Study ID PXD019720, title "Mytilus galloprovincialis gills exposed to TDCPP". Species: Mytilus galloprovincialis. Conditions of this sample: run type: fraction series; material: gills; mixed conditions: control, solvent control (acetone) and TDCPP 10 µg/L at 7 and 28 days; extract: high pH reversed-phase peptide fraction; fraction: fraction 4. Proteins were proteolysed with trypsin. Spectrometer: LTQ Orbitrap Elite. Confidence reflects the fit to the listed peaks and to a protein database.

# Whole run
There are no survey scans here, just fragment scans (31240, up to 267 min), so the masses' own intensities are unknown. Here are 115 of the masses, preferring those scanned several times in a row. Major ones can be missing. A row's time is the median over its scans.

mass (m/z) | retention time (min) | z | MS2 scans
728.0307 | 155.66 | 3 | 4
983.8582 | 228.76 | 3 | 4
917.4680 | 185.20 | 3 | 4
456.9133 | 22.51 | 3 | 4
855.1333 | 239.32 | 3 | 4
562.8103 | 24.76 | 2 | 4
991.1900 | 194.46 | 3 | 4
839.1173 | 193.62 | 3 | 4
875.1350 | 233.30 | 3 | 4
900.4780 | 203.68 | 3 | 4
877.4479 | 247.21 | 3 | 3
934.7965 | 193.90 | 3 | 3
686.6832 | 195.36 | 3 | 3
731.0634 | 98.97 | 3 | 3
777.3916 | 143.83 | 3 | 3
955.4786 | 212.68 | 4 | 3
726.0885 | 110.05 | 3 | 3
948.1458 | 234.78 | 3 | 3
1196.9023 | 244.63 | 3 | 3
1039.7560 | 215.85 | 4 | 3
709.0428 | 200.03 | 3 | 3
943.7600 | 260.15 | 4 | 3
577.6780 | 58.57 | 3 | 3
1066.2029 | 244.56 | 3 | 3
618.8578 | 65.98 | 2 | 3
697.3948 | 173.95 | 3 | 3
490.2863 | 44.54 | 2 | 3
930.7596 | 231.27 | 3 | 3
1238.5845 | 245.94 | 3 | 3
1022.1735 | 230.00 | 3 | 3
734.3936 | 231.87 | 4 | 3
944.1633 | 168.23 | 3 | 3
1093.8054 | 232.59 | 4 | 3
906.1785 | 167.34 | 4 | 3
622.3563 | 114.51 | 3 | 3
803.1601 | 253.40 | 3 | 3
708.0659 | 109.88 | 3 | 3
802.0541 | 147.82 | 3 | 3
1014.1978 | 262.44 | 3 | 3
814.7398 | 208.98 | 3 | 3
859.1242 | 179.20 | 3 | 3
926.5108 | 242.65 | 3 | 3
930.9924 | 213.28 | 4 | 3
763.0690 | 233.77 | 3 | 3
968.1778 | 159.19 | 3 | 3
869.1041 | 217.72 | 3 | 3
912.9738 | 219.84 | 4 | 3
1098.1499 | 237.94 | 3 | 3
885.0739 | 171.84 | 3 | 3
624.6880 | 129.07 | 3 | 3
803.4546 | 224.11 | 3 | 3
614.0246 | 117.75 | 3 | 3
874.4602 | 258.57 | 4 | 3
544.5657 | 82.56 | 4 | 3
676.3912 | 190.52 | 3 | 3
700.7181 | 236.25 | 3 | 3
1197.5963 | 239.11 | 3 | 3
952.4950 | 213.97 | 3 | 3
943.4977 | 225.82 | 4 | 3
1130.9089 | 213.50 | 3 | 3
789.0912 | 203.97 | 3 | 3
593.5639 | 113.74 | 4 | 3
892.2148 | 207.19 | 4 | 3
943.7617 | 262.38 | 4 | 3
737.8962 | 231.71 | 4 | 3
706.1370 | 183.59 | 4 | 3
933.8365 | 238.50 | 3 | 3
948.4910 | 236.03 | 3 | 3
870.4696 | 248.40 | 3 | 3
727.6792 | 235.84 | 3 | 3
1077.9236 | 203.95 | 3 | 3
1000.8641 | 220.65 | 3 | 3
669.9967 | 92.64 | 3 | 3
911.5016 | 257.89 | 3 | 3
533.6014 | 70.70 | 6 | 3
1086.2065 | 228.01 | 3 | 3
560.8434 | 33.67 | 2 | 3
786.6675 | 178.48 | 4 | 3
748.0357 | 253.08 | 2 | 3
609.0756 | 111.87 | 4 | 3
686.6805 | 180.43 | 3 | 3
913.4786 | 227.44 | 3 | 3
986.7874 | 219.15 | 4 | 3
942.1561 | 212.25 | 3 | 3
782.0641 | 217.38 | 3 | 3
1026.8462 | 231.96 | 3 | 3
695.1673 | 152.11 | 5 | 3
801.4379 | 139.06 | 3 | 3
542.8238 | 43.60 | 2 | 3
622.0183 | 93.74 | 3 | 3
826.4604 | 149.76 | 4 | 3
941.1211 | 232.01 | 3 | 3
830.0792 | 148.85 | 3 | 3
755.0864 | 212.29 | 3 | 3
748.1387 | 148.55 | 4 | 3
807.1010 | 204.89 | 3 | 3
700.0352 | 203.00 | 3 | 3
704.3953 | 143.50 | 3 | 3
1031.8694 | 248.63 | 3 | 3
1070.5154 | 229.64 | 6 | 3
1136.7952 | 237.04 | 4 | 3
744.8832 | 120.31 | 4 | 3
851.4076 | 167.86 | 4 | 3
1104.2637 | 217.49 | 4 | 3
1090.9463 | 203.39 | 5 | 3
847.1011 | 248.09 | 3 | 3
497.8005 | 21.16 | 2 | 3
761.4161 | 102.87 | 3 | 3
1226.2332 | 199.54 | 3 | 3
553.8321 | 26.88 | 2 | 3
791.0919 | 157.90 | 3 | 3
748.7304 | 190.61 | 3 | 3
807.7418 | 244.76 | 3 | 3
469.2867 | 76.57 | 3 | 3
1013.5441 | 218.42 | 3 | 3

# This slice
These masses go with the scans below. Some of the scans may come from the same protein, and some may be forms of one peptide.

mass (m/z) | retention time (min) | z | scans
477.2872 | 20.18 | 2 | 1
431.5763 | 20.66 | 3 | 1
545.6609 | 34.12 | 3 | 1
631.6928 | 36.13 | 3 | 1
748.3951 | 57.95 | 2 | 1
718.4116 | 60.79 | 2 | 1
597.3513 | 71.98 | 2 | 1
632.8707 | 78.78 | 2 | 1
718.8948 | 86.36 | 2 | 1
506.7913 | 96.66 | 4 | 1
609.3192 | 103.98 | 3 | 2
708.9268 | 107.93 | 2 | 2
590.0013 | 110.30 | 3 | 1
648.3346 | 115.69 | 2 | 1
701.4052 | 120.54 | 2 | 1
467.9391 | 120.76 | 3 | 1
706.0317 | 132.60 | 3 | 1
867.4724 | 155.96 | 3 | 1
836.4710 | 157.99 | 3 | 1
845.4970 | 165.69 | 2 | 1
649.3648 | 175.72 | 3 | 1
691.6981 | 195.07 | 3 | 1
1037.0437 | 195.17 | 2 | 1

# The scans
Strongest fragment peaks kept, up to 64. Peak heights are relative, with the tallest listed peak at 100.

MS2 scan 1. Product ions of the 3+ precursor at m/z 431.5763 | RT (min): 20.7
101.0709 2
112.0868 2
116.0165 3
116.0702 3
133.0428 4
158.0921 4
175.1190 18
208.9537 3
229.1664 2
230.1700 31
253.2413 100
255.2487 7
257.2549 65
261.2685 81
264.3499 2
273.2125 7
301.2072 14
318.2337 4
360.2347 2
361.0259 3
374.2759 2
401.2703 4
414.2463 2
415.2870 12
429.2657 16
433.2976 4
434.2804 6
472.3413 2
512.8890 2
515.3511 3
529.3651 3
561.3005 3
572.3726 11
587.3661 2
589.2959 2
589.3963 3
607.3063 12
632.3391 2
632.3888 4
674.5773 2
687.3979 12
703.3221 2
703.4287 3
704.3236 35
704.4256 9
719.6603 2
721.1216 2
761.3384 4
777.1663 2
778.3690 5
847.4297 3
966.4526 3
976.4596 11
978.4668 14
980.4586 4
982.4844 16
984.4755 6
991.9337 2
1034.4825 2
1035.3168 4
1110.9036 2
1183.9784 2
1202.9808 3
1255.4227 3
Candidates:
  (+229.16)-AQC(+57.02)N(+0.98)GK(+229.16)R (99%)
Fragment ions: imm Q (101.0709), imm R-NH3 (112.0868), imm C(cam) (133.0428), y1-NH3 (158.0921), y1 (175.1190), whole tag (230.1700), a1 (273.2125), b1 (301.2072), a2 (401.2703), b2 (429.2657), y2-NH3 (515.3511), a3 (561.3005), y3-NH3 (572.3726), b3 (589.2959), y3 (589.3963), y4-NH3 (687.3979), b4 (704.3236), y4 (704.4256), b5 (761.3384), y5-NH3 (847.4297)

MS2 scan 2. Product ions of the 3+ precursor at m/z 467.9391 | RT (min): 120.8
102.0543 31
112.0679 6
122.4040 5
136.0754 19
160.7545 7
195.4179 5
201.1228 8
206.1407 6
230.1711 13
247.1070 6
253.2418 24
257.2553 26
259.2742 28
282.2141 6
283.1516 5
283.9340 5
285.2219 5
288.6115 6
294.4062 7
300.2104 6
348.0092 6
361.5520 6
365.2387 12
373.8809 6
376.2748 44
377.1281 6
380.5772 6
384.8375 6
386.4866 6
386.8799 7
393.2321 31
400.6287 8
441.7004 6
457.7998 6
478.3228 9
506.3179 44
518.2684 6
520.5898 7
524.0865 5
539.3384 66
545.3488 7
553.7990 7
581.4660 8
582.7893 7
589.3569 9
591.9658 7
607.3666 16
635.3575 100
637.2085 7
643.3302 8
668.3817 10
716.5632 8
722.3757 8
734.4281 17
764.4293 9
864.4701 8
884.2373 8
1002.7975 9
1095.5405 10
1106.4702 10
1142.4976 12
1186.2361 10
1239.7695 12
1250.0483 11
Candidates:
  (+229.16)-YLEVEYK(+229.16) (99%)
Fragment ions: imm E (102.0543), imm Y (136.0754), whole tag (230.1711), a1 (365.2387), y1 (376.2748), b1 (393.2321), a2 (478.3228), b2 (506.3179), y2 (539.3384), a3 (607.3666), b3 (635.3575), y3 (668.3817), b4 (734.4281)

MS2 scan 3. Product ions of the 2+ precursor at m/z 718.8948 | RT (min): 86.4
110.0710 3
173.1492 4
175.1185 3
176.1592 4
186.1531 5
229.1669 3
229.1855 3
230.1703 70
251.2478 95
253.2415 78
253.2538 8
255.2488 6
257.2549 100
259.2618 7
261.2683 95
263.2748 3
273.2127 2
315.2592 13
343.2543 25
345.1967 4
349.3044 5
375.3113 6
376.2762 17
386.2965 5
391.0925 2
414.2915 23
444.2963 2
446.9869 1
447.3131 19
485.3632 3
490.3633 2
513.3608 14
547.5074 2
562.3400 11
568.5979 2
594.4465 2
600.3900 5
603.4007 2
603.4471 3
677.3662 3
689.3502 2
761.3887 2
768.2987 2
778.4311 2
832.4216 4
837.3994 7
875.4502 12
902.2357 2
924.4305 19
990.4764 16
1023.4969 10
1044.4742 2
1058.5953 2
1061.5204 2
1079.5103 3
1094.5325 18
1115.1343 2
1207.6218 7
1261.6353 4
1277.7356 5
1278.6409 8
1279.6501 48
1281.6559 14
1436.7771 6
Candidates:
  (+229.16)-LAVSC(+57.02)DDAK(+229.16) (99%)
Fragment ions: whole tag (230.1703), a1 (315.2592), b1 (343.2543), y1 (376.2762), a2 (386.2965), int. C(+57.02)DD (391.0925), b2 (414.2915), y2 (447.3131), a3 (485.3632), b3 (513.3608), y3 (562.3400), b4 (600.3900), y4 (677.3662), y5 (837.3994), b6 (875.4502), y6 (924.4305), b7 (990.4764), y7 (1023.4969), b8 (1061.5204), y8 (1094.5325), precursor (1436.7771)

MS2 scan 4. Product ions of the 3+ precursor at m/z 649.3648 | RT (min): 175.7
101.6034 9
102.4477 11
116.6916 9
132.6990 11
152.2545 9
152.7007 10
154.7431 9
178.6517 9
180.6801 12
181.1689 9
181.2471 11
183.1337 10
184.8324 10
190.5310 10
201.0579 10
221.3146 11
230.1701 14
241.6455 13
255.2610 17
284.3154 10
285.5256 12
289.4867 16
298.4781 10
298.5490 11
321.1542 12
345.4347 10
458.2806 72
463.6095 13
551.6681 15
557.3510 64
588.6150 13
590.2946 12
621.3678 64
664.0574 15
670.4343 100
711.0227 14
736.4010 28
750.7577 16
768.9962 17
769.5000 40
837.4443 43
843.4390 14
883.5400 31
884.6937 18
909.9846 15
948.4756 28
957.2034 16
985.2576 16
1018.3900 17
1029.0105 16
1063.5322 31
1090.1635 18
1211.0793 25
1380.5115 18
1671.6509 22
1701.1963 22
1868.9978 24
Candidates:
  (+229.16)-IDVIVNPETDGIIYR (99%)
Fragment ions: whole tag (230.1701), y2-NH3 (321.1542), b2 (458.2806), b3 (557.3510), y5 (621.3678), b4 (670.4343), y6 (736.4010), b5 (769.5000), y7 (837.4443), b6 (883.5400), y8-H2O (948.4756), y9 (1063.5322)

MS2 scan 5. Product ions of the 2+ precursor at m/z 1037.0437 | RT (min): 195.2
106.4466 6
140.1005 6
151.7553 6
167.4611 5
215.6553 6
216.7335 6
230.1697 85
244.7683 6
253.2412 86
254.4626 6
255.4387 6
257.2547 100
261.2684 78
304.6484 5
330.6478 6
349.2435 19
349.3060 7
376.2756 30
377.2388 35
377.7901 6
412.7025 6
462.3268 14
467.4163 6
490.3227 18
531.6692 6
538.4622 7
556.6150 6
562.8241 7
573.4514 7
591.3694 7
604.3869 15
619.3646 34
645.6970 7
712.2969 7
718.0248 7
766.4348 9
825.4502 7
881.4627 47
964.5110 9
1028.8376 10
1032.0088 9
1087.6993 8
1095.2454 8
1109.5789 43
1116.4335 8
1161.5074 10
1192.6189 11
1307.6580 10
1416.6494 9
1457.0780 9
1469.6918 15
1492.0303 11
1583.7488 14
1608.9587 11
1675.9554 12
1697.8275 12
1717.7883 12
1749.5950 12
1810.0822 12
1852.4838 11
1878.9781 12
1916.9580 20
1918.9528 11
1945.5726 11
Candidates:
  (+229.16)-FLEFDLDTSGDIDK(+229.16) (99%)
Fragment ions: whole tag (230.1697), a1 (349.2435), y1 (376.2756), b1 (377.2388), a2 (462.3268), b2 (490.3227), a3 (591.3694), y3 (604.3869), b3 (619.3646), b4 (766.4348), b5 (881.4627), y7 (964.5110), b7 (1109.5789), y9 (1192.6189), y10 (1307.6580), b11 (1469.6918), y12 (1583.7488), b13 (1697.8275)

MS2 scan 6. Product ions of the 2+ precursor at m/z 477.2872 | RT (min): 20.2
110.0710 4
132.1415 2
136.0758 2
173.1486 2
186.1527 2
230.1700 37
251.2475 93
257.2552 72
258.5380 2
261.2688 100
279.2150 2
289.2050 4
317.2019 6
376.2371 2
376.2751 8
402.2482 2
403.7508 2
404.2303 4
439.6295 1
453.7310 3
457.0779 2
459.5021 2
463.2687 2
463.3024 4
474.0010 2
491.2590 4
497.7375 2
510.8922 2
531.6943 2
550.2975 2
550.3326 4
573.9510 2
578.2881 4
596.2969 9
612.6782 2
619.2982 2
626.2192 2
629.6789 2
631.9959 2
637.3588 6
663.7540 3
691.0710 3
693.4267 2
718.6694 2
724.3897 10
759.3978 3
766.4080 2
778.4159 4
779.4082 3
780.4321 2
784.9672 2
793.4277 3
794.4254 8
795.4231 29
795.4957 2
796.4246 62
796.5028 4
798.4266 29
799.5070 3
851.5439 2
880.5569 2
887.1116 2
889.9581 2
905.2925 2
Candidates: unknown

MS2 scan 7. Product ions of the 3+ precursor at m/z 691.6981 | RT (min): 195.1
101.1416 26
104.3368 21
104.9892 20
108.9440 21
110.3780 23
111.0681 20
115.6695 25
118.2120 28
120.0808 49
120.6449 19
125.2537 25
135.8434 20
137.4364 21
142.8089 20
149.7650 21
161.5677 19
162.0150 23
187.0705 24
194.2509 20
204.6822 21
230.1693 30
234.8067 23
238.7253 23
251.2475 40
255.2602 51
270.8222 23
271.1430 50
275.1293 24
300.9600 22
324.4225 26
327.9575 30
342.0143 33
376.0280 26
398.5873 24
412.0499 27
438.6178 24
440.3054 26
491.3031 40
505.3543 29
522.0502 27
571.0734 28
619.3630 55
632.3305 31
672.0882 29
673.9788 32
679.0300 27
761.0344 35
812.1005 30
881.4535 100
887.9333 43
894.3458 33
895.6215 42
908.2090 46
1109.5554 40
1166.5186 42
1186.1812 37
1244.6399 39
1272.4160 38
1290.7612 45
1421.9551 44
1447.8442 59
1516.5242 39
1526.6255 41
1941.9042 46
Same neutral mass as scan 5, at another charge and at about the same time. The peaks in common include that scan's b3, b5 and b7.
Candidates:
  (+229.16)-FLEFDLDTSGDIDK(+229.16) (90%)
Fragment ions: imm F (120.0808), whole tag (230.1693), y2 (491.3031), b3 (619.3630), b5 (881.4535), b7 (1109.5554)

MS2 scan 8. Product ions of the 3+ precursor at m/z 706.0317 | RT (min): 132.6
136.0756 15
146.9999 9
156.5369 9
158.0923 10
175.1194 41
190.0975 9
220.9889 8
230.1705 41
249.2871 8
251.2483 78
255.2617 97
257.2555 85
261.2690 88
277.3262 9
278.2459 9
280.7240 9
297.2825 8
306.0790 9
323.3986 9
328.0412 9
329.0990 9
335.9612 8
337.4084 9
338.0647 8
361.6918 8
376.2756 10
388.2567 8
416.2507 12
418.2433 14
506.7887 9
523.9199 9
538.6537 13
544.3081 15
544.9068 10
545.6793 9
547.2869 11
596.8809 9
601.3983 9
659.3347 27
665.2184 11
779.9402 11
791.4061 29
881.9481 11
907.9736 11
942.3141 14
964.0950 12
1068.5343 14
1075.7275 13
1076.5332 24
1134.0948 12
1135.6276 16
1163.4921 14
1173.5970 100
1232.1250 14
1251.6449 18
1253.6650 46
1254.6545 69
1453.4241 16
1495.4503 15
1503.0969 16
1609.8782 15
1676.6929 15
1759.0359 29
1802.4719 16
Candidates:
  (+229.16)-WQDQRPGLDMIEGSVR (99%)
Fragment ions: y1-NH3 (158.0923), y1 (175.1194), whole tag (230.1705), a1 (388.2567), b1 (416.2507), y4 (418.2433), b2 (544.3081), y5 (547.2869), b3 (659.3347), y7 (791.4061), y10 (1076.5332), y11 (1173.5970)

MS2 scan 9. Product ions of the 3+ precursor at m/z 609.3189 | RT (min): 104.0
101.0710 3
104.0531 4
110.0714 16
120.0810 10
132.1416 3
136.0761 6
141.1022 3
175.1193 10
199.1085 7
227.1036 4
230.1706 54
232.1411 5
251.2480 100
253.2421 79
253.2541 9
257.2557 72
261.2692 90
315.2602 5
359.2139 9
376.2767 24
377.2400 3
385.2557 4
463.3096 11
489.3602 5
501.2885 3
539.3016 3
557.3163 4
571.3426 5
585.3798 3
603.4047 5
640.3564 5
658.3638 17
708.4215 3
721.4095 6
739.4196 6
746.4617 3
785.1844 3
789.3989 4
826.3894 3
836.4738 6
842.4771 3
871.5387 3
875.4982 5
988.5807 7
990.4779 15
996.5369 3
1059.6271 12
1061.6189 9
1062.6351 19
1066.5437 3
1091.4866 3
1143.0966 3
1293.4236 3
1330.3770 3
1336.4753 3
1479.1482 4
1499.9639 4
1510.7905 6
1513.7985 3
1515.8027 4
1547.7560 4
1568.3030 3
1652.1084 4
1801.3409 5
Candidates:
  (+229.16)-EPTTMSNPEFSK(+229.16) (99%)
Fragment ions: imm M (104.0531), imm F (120.0810), whole tag (230.1706), b1 (359.2139), y1 (376.2767), y2 (463.3096), b3-H2O (539.3016), b3 (557.3163), b4-H2O (640.3564), b4 (658.3638), y4-H2O (721.4095), y4 (739.4196), b5 (789.3989), y5 (836.4738), b7 (990.4779)

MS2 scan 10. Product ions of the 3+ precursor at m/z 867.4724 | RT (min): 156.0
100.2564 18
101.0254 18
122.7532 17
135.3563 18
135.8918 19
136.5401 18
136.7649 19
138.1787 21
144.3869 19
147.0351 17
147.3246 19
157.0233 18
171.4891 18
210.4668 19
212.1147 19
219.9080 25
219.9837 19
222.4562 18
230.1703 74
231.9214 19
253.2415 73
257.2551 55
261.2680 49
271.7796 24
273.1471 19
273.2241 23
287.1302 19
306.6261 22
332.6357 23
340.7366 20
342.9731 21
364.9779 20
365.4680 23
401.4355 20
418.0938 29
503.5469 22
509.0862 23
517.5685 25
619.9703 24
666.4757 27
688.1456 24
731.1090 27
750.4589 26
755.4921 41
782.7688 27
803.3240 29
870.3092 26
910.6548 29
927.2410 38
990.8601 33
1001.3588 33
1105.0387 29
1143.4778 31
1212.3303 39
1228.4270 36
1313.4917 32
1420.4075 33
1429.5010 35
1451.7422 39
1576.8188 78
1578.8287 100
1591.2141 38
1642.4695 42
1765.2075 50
Candidates: unknown

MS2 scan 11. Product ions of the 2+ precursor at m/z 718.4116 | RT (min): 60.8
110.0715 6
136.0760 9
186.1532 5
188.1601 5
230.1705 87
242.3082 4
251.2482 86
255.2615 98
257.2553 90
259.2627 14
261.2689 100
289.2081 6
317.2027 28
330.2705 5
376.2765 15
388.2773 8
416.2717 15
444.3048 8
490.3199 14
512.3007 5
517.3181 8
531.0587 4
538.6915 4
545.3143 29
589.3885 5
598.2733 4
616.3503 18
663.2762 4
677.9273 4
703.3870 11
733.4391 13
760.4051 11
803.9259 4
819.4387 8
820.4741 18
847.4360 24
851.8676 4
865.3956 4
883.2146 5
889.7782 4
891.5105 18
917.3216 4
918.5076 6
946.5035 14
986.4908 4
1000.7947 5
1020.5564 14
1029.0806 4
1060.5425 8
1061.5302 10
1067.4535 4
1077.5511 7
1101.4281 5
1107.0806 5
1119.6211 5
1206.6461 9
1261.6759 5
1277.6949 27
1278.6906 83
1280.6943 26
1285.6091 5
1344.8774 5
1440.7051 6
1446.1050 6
Candidates:
  (+229.16)-SVEASGSVNK(+229.16) (99%)
Fragment ions: whole tag (230.1705), a1 (289.2081), b1 (317.2027), y1 (376.2765), a2 (388.2773), b2 (416.2717), y2 (490.3199), a3 (517.3181), b3 (545.3143), y3 (589.3885), b4 (616.3503), b5 (703.3870), y5 (733.4391), b6 (760.4051), a7 (819.4387), y6 (820.4741), b7 (847.4360), y7 (891.5105), a8 (918.5076), b8 (946.5035), y8 (1020.5564), b9 (1060.5425), y9 (1119.6211)

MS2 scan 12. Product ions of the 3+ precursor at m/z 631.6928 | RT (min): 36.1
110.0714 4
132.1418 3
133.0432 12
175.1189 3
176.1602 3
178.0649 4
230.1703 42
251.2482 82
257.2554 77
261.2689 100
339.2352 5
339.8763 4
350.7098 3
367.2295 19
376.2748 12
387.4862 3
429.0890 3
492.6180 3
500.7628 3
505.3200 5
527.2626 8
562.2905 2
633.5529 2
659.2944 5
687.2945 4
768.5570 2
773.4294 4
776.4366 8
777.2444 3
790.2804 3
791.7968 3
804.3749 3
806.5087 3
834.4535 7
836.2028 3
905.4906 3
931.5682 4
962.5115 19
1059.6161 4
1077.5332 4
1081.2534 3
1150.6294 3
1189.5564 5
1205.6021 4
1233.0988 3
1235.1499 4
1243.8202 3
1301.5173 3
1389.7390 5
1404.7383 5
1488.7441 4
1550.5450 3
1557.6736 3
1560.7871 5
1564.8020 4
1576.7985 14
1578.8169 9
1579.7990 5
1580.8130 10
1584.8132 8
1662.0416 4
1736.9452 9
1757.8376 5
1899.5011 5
Candidates:
  (+229.16)-TK(+229.16)QDGAGSGQEK(+229.16) (90%)
Fragment ions: whole tag (230.1703), y1 (376.2748), y2 (505.3200), y11-NH3++ (773.4294), y6 (834.4535), y7 (905.4906), b4 (931.5682), y8 (962.5115), b6 (1059.6161), y9 (1077.5332), y10 (1205.6021)

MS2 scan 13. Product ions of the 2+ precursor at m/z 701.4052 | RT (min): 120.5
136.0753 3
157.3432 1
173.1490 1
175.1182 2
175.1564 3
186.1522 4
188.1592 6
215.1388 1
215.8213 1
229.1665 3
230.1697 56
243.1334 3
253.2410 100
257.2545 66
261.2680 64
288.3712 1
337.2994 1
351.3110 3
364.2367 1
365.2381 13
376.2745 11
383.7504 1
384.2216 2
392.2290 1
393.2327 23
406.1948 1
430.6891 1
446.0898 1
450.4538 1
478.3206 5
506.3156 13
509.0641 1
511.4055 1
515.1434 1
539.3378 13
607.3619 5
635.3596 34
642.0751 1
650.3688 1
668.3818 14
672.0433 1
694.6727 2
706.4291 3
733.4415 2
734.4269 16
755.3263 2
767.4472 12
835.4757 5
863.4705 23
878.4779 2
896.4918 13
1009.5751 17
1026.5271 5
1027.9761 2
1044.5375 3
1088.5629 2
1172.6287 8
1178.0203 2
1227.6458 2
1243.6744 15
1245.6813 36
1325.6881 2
The same neutral mass as scan 2, in a different charge state and at about the same time. Recurring here: scan 2's b1, b2, b3, b4, y1, y2 and y3.
Candidates:
  (+229.16)-YLEVEYK(+229.16) (99%)
Fragment ions: imm Y (136.0753), whole tag (230.1697), a1 (365.2381), y1 (376.2745), b1 (393.2327), a2 (478.3206), b2 (506.3156), y2 (539.3378), a3 (607.3619), b3 (635.3596), y3-H2O (650.3688), y3 (668.3818), a4 (706.4291), b4 (734.4269), y4 (767.4472), a5 (835.4757), b5 (863.4705), y5-H2O (878.4779), y5 (896.4918), y6 (1009.5751), b6 (1026.5271)

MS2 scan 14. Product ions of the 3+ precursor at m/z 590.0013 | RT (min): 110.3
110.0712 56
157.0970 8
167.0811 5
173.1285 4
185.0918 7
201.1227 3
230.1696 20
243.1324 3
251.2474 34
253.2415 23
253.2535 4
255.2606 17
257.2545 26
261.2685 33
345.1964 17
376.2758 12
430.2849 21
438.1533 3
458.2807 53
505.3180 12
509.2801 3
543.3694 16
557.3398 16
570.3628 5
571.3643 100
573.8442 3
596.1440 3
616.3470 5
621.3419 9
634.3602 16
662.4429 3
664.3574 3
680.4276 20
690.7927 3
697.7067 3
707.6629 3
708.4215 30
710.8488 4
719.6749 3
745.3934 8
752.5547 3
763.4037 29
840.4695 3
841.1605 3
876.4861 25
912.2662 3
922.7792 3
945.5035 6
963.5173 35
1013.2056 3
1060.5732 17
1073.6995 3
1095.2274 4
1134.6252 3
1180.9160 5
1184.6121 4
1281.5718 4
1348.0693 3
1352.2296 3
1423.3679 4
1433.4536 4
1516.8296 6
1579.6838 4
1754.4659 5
Candidates:
  (+229.16)-DLLHPSLEEEK(+229.16) (99%)
Fragment ions: imm H (110.0712), int. PS-CO (157.0970), int. PS-H2O (167.0811), int. SL-CO (173.1285), int. PS (185.0918), int. SL (201.1227), whole tag (230.1696), int. LE (243.1324), b1 (345.1964), y1 (376.2758), a2 (430.2849), b2 (458.2807), y2 (505.3180), a3 (543.3694), b3 (571.3643), y3-H2O (616.3470), y3 (634.3602), a4 (680.4276), b4 (708.4215), y4-H2O (745.3934), y4 (763.4037), y5 (876.4861), y6-H2O (945.5035), y6 (963.5173), y7 (1060.5732), b8 (1134.6252)

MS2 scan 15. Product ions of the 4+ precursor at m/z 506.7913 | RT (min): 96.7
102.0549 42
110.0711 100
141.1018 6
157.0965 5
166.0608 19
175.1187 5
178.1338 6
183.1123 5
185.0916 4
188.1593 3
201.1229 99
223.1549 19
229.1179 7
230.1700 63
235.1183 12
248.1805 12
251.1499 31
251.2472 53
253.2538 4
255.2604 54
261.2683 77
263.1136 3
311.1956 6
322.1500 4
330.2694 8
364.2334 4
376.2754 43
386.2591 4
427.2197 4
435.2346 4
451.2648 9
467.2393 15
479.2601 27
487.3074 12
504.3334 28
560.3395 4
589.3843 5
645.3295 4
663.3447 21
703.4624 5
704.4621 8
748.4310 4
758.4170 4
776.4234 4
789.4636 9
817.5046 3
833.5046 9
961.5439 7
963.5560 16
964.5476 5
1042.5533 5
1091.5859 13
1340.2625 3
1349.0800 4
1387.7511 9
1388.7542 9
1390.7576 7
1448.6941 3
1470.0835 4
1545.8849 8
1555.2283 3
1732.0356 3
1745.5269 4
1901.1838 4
Candidates:
  DLLHPSLEEEK(+229.16)QK(+229.16) (99%)
Fragment ions: imm E (102.0549), imm H (110.0711), a2 (201.1229), b2 (229.1179), whole tag (230.1700), int. HPS (322.1500), int. LLH (364.2334), y1 (376.2754), int. PSLE (427.2197), int. LHPS (435.2346), a4 (451.2648), b4 (479.2601), y2-NH3 (487.3074), y2 (504.3334), y5++ (560.3395), b6-H2O (645.3295), b6 (663.3447), a7 (748.4310), b7-H2O (758.4170), b7 (776.4234), y9 (1545.8849)

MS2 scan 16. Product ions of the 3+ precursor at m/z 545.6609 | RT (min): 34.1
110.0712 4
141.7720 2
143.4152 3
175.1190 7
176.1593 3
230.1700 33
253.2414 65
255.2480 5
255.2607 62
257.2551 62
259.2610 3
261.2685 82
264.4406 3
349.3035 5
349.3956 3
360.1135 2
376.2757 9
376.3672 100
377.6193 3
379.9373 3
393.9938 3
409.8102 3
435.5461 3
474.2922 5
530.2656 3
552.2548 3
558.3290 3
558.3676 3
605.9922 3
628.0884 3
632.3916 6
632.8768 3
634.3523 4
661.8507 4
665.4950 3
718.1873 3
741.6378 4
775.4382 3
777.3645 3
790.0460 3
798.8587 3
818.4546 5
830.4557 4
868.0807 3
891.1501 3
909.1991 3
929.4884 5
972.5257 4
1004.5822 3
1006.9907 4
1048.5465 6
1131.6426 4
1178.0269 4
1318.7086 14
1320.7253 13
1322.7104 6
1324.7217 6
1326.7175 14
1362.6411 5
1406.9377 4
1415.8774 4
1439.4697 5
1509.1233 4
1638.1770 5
Candidates:
  (+229.16)-K(+229.16)TEGEQQK(+229.16) (75%)
Fragment ions: whole tag (230.1700), y1 (376.2757), y3 (632.3916), y5 (818.4546), y6-H2O (929.4884), y7 (1048.5465), b6 (1131.6426)

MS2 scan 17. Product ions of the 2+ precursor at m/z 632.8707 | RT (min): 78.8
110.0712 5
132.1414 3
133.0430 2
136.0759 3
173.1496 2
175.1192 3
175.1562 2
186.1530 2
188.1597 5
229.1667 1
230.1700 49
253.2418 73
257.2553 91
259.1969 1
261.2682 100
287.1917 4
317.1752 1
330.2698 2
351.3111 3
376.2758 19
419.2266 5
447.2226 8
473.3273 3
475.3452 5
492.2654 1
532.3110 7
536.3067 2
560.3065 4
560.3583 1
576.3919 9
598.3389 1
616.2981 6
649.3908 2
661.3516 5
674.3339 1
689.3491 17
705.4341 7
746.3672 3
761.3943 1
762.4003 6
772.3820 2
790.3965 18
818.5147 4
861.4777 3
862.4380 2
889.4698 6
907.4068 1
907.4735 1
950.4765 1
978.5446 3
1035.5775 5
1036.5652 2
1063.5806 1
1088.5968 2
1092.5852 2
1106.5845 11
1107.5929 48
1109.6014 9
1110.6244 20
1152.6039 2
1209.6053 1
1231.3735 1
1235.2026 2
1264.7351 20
Candidates:
  (+229.16)-GC(+57.02)LETVK(+229.16) (98%)
Fragment ions: imm C(cam) (133.0430), whole tag (230.1700), a1 (259.1969), b1 (287.1917), y1 (376.2758), a2 (419.2266), b2 (447.2226), y2 (475.3452), a3 (532.3110), b3 (560.3065), y3 (576.3919), a4 (661.3516), b4 (689.3491), y4 (705.4341), a5 (762.4003), b5-H2O (772.3820), b5 (790.3965), y5 (818.5147), b6 (889.4698), y6 (978.5446), precursor (1264.7351)

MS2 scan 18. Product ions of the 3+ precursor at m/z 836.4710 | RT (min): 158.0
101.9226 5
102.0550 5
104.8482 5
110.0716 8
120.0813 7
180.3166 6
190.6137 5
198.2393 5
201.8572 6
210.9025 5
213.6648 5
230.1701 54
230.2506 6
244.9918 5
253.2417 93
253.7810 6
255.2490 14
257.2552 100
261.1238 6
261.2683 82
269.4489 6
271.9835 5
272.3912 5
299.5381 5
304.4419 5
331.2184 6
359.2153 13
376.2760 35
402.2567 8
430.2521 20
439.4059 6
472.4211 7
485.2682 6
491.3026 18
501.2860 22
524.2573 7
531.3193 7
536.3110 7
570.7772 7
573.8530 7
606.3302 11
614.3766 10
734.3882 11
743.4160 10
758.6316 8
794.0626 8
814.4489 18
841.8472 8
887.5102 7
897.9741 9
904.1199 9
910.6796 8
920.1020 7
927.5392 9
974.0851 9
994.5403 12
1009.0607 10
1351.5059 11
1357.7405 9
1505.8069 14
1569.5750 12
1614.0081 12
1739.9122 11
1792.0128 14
Candidates:
  (+229.16)-EAALEAINK(+229.16)DFLQDDK(+229.16) (99%)
Fragment ions: imm E (102.0550), imm F (120.0813), whole tag (230.1701), a1 (331.2184), b1 (359.2153), y1 (376.2760), a2 (402.2567), b2 (430.2521), y2 (491.3026), b3 (501.2860), y3 (606.3302), b4 (614.3766), y4 (734.3882), b5 (743.4160), b6 (814.4489), b12++ (887.5102), b7 (927.5392), y6 (994.5403), b14++ (1009.0607)

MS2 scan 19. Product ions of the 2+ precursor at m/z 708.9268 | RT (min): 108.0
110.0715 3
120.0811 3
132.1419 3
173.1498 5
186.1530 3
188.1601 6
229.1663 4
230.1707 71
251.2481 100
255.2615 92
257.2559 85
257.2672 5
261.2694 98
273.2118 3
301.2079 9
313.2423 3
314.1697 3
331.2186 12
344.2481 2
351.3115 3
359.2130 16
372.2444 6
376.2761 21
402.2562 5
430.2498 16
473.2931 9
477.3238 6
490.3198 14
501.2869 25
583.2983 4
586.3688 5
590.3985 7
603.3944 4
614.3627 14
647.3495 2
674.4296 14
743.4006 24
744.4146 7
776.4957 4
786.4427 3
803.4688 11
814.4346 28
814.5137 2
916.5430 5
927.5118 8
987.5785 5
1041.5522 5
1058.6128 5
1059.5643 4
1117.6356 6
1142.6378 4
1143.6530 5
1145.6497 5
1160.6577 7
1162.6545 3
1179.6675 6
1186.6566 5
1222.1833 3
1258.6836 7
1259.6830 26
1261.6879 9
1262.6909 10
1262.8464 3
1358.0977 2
Compared with scan 18, this peptide measures about 1090.55 Da lighter. Recurring here: scan 18's b1, b2, b3, b4, b5, b6 and y1.
Candidates:
  (+229.16)-EAALEAINK(+229.16) (99%)
Fragment ions: a1 (331.2186), b1 (359.2130), y1 (376.2761), a2 (402.2562), b2 (430.2498), a3 (473.2931), y2 (490.3198), b3 (501.2869), y3-NH3 (586.3688), y3 (603.3944), b4 (614.3627), y4 (674.4296), b5 (743.4006), y5-NH3 (786.4427), y5 (803.4688), b6 (814.4346), y6 (916.5430), b7 (927.5118), y7 (987.5785), b8 (1041.5522), y8 (1058.6128)

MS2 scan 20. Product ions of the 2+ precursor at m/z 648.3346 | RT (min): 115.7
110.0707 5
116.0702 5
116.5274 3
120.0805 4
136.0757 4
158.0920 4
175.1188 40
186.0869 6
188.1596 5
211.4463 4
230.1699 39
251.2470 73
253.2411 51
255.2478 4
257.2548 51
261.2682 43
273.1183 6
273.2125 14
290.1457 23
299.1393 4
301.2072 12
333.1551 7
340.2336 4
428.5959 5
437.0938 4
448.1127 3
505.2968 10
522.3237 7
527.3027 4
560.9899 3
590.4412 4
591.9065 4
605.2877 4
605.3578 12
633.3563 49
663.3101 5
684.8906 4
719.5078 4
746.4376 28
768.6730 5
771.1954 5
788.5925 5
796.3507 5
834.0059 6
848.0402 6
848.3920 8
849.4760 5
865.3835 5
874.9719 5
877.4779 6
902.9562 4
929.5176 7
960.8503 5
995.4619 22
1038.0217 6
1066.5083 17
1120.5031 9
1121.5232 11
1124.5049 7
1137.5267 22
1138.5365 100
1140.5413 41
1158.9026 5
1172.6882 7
Candidates:
  (+229.16)-AFGQLMEDR (99%)
Fragment ions: imm F (120.0805), y1-NH3 (158.0920), y1 (175.1188), whole tag (230.1699), y2-NH3 (273.1183), a1 (273.2125), y2 (290.1457), b1 (301.2072), int. FGQ (333.1551), b3 (505.2968), a4 (605.3578), b4 (633.3563), y5 (663.3101), b5 (746.4376), y7 (848.3920), b6 (877.4779), y8 (995.4619)

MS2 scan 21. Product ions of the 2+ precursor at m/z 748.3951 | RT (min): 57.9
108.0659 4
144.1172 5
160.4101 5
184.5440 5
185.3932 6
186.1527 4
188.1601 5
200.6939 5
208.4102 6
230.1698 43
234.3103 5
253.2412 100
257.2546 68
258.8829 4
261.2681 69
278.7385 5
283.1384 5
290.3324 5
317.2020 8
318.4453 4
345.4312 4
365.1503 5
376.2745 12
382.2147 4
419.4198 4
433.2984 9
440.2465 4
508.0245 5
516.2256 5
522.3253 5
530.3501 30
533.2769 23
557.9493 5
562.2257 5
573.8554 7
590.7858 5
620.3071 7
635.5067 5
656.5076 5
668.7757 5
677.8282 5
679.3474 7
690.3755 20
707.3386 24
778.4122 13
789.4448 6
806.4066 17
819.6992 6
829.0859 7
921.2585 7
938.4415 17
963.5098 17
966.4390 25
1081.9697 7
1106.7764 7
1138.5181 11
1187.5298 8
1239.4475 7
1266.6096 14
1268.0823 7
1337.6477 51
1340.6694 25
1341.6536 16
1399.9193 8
Candidates:
  (+229.16)-STDSSVC(+57.02)PGK(+229.16) (99%)
Fragment ions: whole tag (230.1698), b1 (317.2020), y1 (376.2745), y2 (433.2984), y3 (530.3501), b3 (533.2769), b4 (620.3071), a5 (679.3474), y4 (690.3755), b5 (707.3386), a6 (778.4122), y5 (789.4448), b6 (806.4066), a7 (938.4415), y7 (963.5098), b7 (966.4390)

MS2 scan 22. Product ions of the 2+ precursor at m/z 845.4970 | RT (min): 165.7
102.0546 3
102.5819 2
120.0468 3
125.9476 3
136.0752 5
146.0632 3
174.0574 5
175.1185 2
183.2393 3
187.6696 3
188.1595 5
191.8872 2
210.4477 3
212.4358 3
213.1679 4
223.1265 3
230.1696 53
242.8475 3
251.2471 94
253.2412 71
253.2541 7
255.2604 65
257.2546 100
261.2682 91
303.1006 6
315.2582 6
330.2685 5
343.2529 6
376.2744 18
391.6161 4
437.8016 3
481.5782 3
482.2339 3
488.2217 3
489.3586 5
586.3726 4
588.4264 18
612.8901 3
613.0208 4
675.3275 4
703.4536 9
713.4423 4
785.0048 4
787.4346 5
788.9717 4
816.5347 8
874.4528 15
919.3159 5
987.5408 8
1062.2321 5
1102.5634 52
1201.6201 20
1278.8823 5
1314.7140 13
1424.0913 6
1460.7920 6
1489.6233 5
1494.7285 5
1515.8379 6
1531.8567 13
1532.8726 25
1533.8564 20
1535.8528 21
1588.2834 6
Candidates:
  (+42.01)-MEVDK(+229.16)LDVLK(+229.16) (99%)
Fragment ions: imm E (102.0546), a1 (146.0632), b1 (174.0574), whole tag (230.1696), b2 (303.1006), y1 (376.2744), y2 (489.3586), int. DK(+229.16)L (586.3726), y3 (588.4264), y4 (703.4536), y5 (816.5347), b5 (874.4528), b6 (987.5408), b7 (1102.5634), b8 (1201.6201), b9 (1314.7140)

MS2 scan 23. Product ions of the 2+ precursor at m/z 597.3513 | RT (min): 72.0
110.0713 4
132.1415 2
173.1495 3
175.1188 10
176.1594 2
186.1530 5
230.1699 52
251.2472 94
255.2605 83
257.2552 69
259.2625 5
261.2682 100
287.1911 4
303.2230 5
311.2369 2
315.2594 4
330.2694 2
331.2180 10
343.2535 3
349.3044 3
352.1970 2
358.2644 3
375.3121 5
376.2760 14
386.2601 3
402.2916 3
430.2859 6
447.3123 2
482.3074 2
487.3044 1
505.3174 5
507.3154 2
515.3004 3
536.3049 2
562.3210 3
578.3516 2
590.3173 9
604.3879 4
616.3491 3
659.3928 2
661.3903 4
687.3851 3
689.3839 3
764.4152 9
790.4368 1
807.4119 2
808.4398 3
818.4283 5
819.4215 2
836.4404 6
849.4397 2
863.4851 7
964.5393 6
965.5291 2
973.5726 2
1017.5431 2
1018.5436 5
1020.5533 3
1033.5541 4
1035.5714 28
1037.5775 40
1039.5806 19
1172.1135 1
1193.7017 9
Candidates:
  (+229.16)-GVETAMK(+229.16) (80%)
Fragment ions: whole tag (230.1699), b1 (287.1911), a2 (358.2644), y1 (376.2760), b2 (386.2601), a3 (487.3044), y2 (507.3154), b3 (515.3004), y3 (578.3516), b4 (616.3491), a5 (659.3928), y4-H2O (661.3903), b5 (687.3851), y5-H2O (790.4368), y5 (808.4398), b6 (818.4283), precursor (1193.7017)

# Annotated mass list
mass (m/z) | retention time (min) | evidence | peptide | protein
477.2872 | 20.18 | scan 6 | unlabelled | -
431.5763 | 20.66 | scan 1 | (+229.16)-AQC(+57.02)N(+0.98)GK(+229.16)R | SUEL-type lectin domain-containing protein (A0A8B6CG91)
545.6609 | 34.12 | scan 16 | (+229.16)-K(+229.16)TEGEQQK(+229.16) (uncertain) | Uncharacterized protein (A0A8B6G7P5), if the peptide is right
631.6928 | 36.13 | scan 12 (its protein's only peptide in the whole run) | (+229.16)-TK(+229.16)QDGAGSGQEK(+229.16) | Uncharacterized protein (A0A8B6C2E9) (rests on one peptide)
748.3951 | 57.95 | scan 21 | (+229.16)-STDSSVC(+57.02)PGK(+229.16) | SUEL-type lectin domain-containing protein (A0A8B6CG91)
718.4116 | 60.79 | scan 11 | (+229.16)-SVEASGSVNK(+229.16) | VWFD domain-containing protein (A0A8B6DL53)
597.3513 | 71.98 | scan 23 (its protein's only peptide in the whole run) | (+229.16)-GVETAMK(+229.16) (uncertain) | Short-chain collagen C4-like (A0A8B6BZM7), if the peptide is right (rests on one peptide)
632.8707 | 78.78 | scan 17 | (+229.16)-GC(+57.02)LETVK(+229.16) | Uncharacterized protein (A0A8B6G7P5)
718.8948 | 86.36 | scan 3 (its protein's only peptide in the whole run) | (+229.16)-LAVSC(+57.02)DDAK(+229.16) | Coronin (A0A8B6CM73) (rests on one peptide)
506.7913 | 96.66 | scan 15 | DLLHPSLEEEK(+229.16)QK(+229.16) | 40S ribosomal protein S27 (A0A8B6CVW2)
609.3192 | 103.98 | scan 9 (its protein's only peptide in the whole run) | (+229.16)-EPTTMSNPEFSK(+229.16) | Uncharacterized protein (A0A8B6CM42) (rests on one peptide)
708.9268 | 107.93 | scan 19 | (+229.16)-EAALEAINK(+229.16) | Allograft inflammatory factor-1 (A0A0C5PIV4)
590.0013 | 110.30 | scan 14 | (+229.16)-DLLHPSLEEEK(+229.16) | 40S ribosomal protein S27 (A0A8B6CVW2)
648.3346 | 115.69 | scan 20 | (+229.16)-AFGQLMEDR | Allograft inflammatory factor-1 (A0A0C5PIV4)
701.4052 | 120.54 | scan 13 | (+229.16)-YLEVEYK(+229.16) | SUEL-type lectin domain-containing protein (A0A8B6CG91)
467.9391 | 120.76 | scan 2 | (+229.16)-YLEVEYK(+229.16) | SUEL-type lectin domain-containing protein (A0A8B6CG91)
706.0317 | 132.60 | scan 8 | (+229.16)-WQDQRPGLDMIEGSVR | VWFD domain-containing protein (A0A8B6DL53)
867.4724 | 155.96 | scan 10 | unlabelled | -
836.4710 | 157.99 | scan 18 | (+229.16)-EAALEAINK(+229.16)DFLQDDK(+229.16) | Allograft inflammatory factor-1 (A0A0C5PIV4)
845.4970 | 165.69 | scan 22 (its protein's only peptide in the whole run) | (+42.01)-MEVDK(+229.16)LDVLK(+229.16) | DUF1772 domain-containing protein (A0A8B6G0D4) (rests on one peptide)
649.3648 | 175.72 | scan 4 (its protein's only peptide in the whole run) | (+229.16)-IDVIVNPETDGIIYR | Ig-like domain-containing protein (A0A8B6BXG5) (rests on one peptide)
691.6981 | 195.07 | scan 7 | (+229.16)-FLEFDLDTSGDIDK(+229.16) | Allograft inflammatory factor-1 (A0A0C5PIV4)
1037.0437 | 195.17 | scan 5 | (+229.16)-FLEFDLDTSGDIDK(+229.16) | Allograft inflammatory factor-1 (A0A0C5PIV4)

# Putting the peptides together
- Scans 1, 2, 13 and 21: 3 peptides of SUEL-type lectin domain-containing protein (MGAL_10B065918, A0A8B6CG91). These scans cover residues 52-61, 78-84 and 105-111 of its 125 residues.
- Scans 5, 7, 18, 19 and 20: 4 peptides of Allograft inflammatory factor-1 (A0A0C5PIV4). These scans cover residues 17-41 and 59-72 of its 152 residues.
- Scans 8 and 11: 2 peptides of VWFD domain-containing protein (MGAL_10B075027, A0A8B6DL53). These scans cover residues 320-335 and 342-351 of its 1621 residues.
- Scans 14 and 15: 2 peptides of 40S ribosomal protein S27 (MGAL_10B026929, A0A8B6CVW2). These scans cover residues 194-206 of its 272 residues.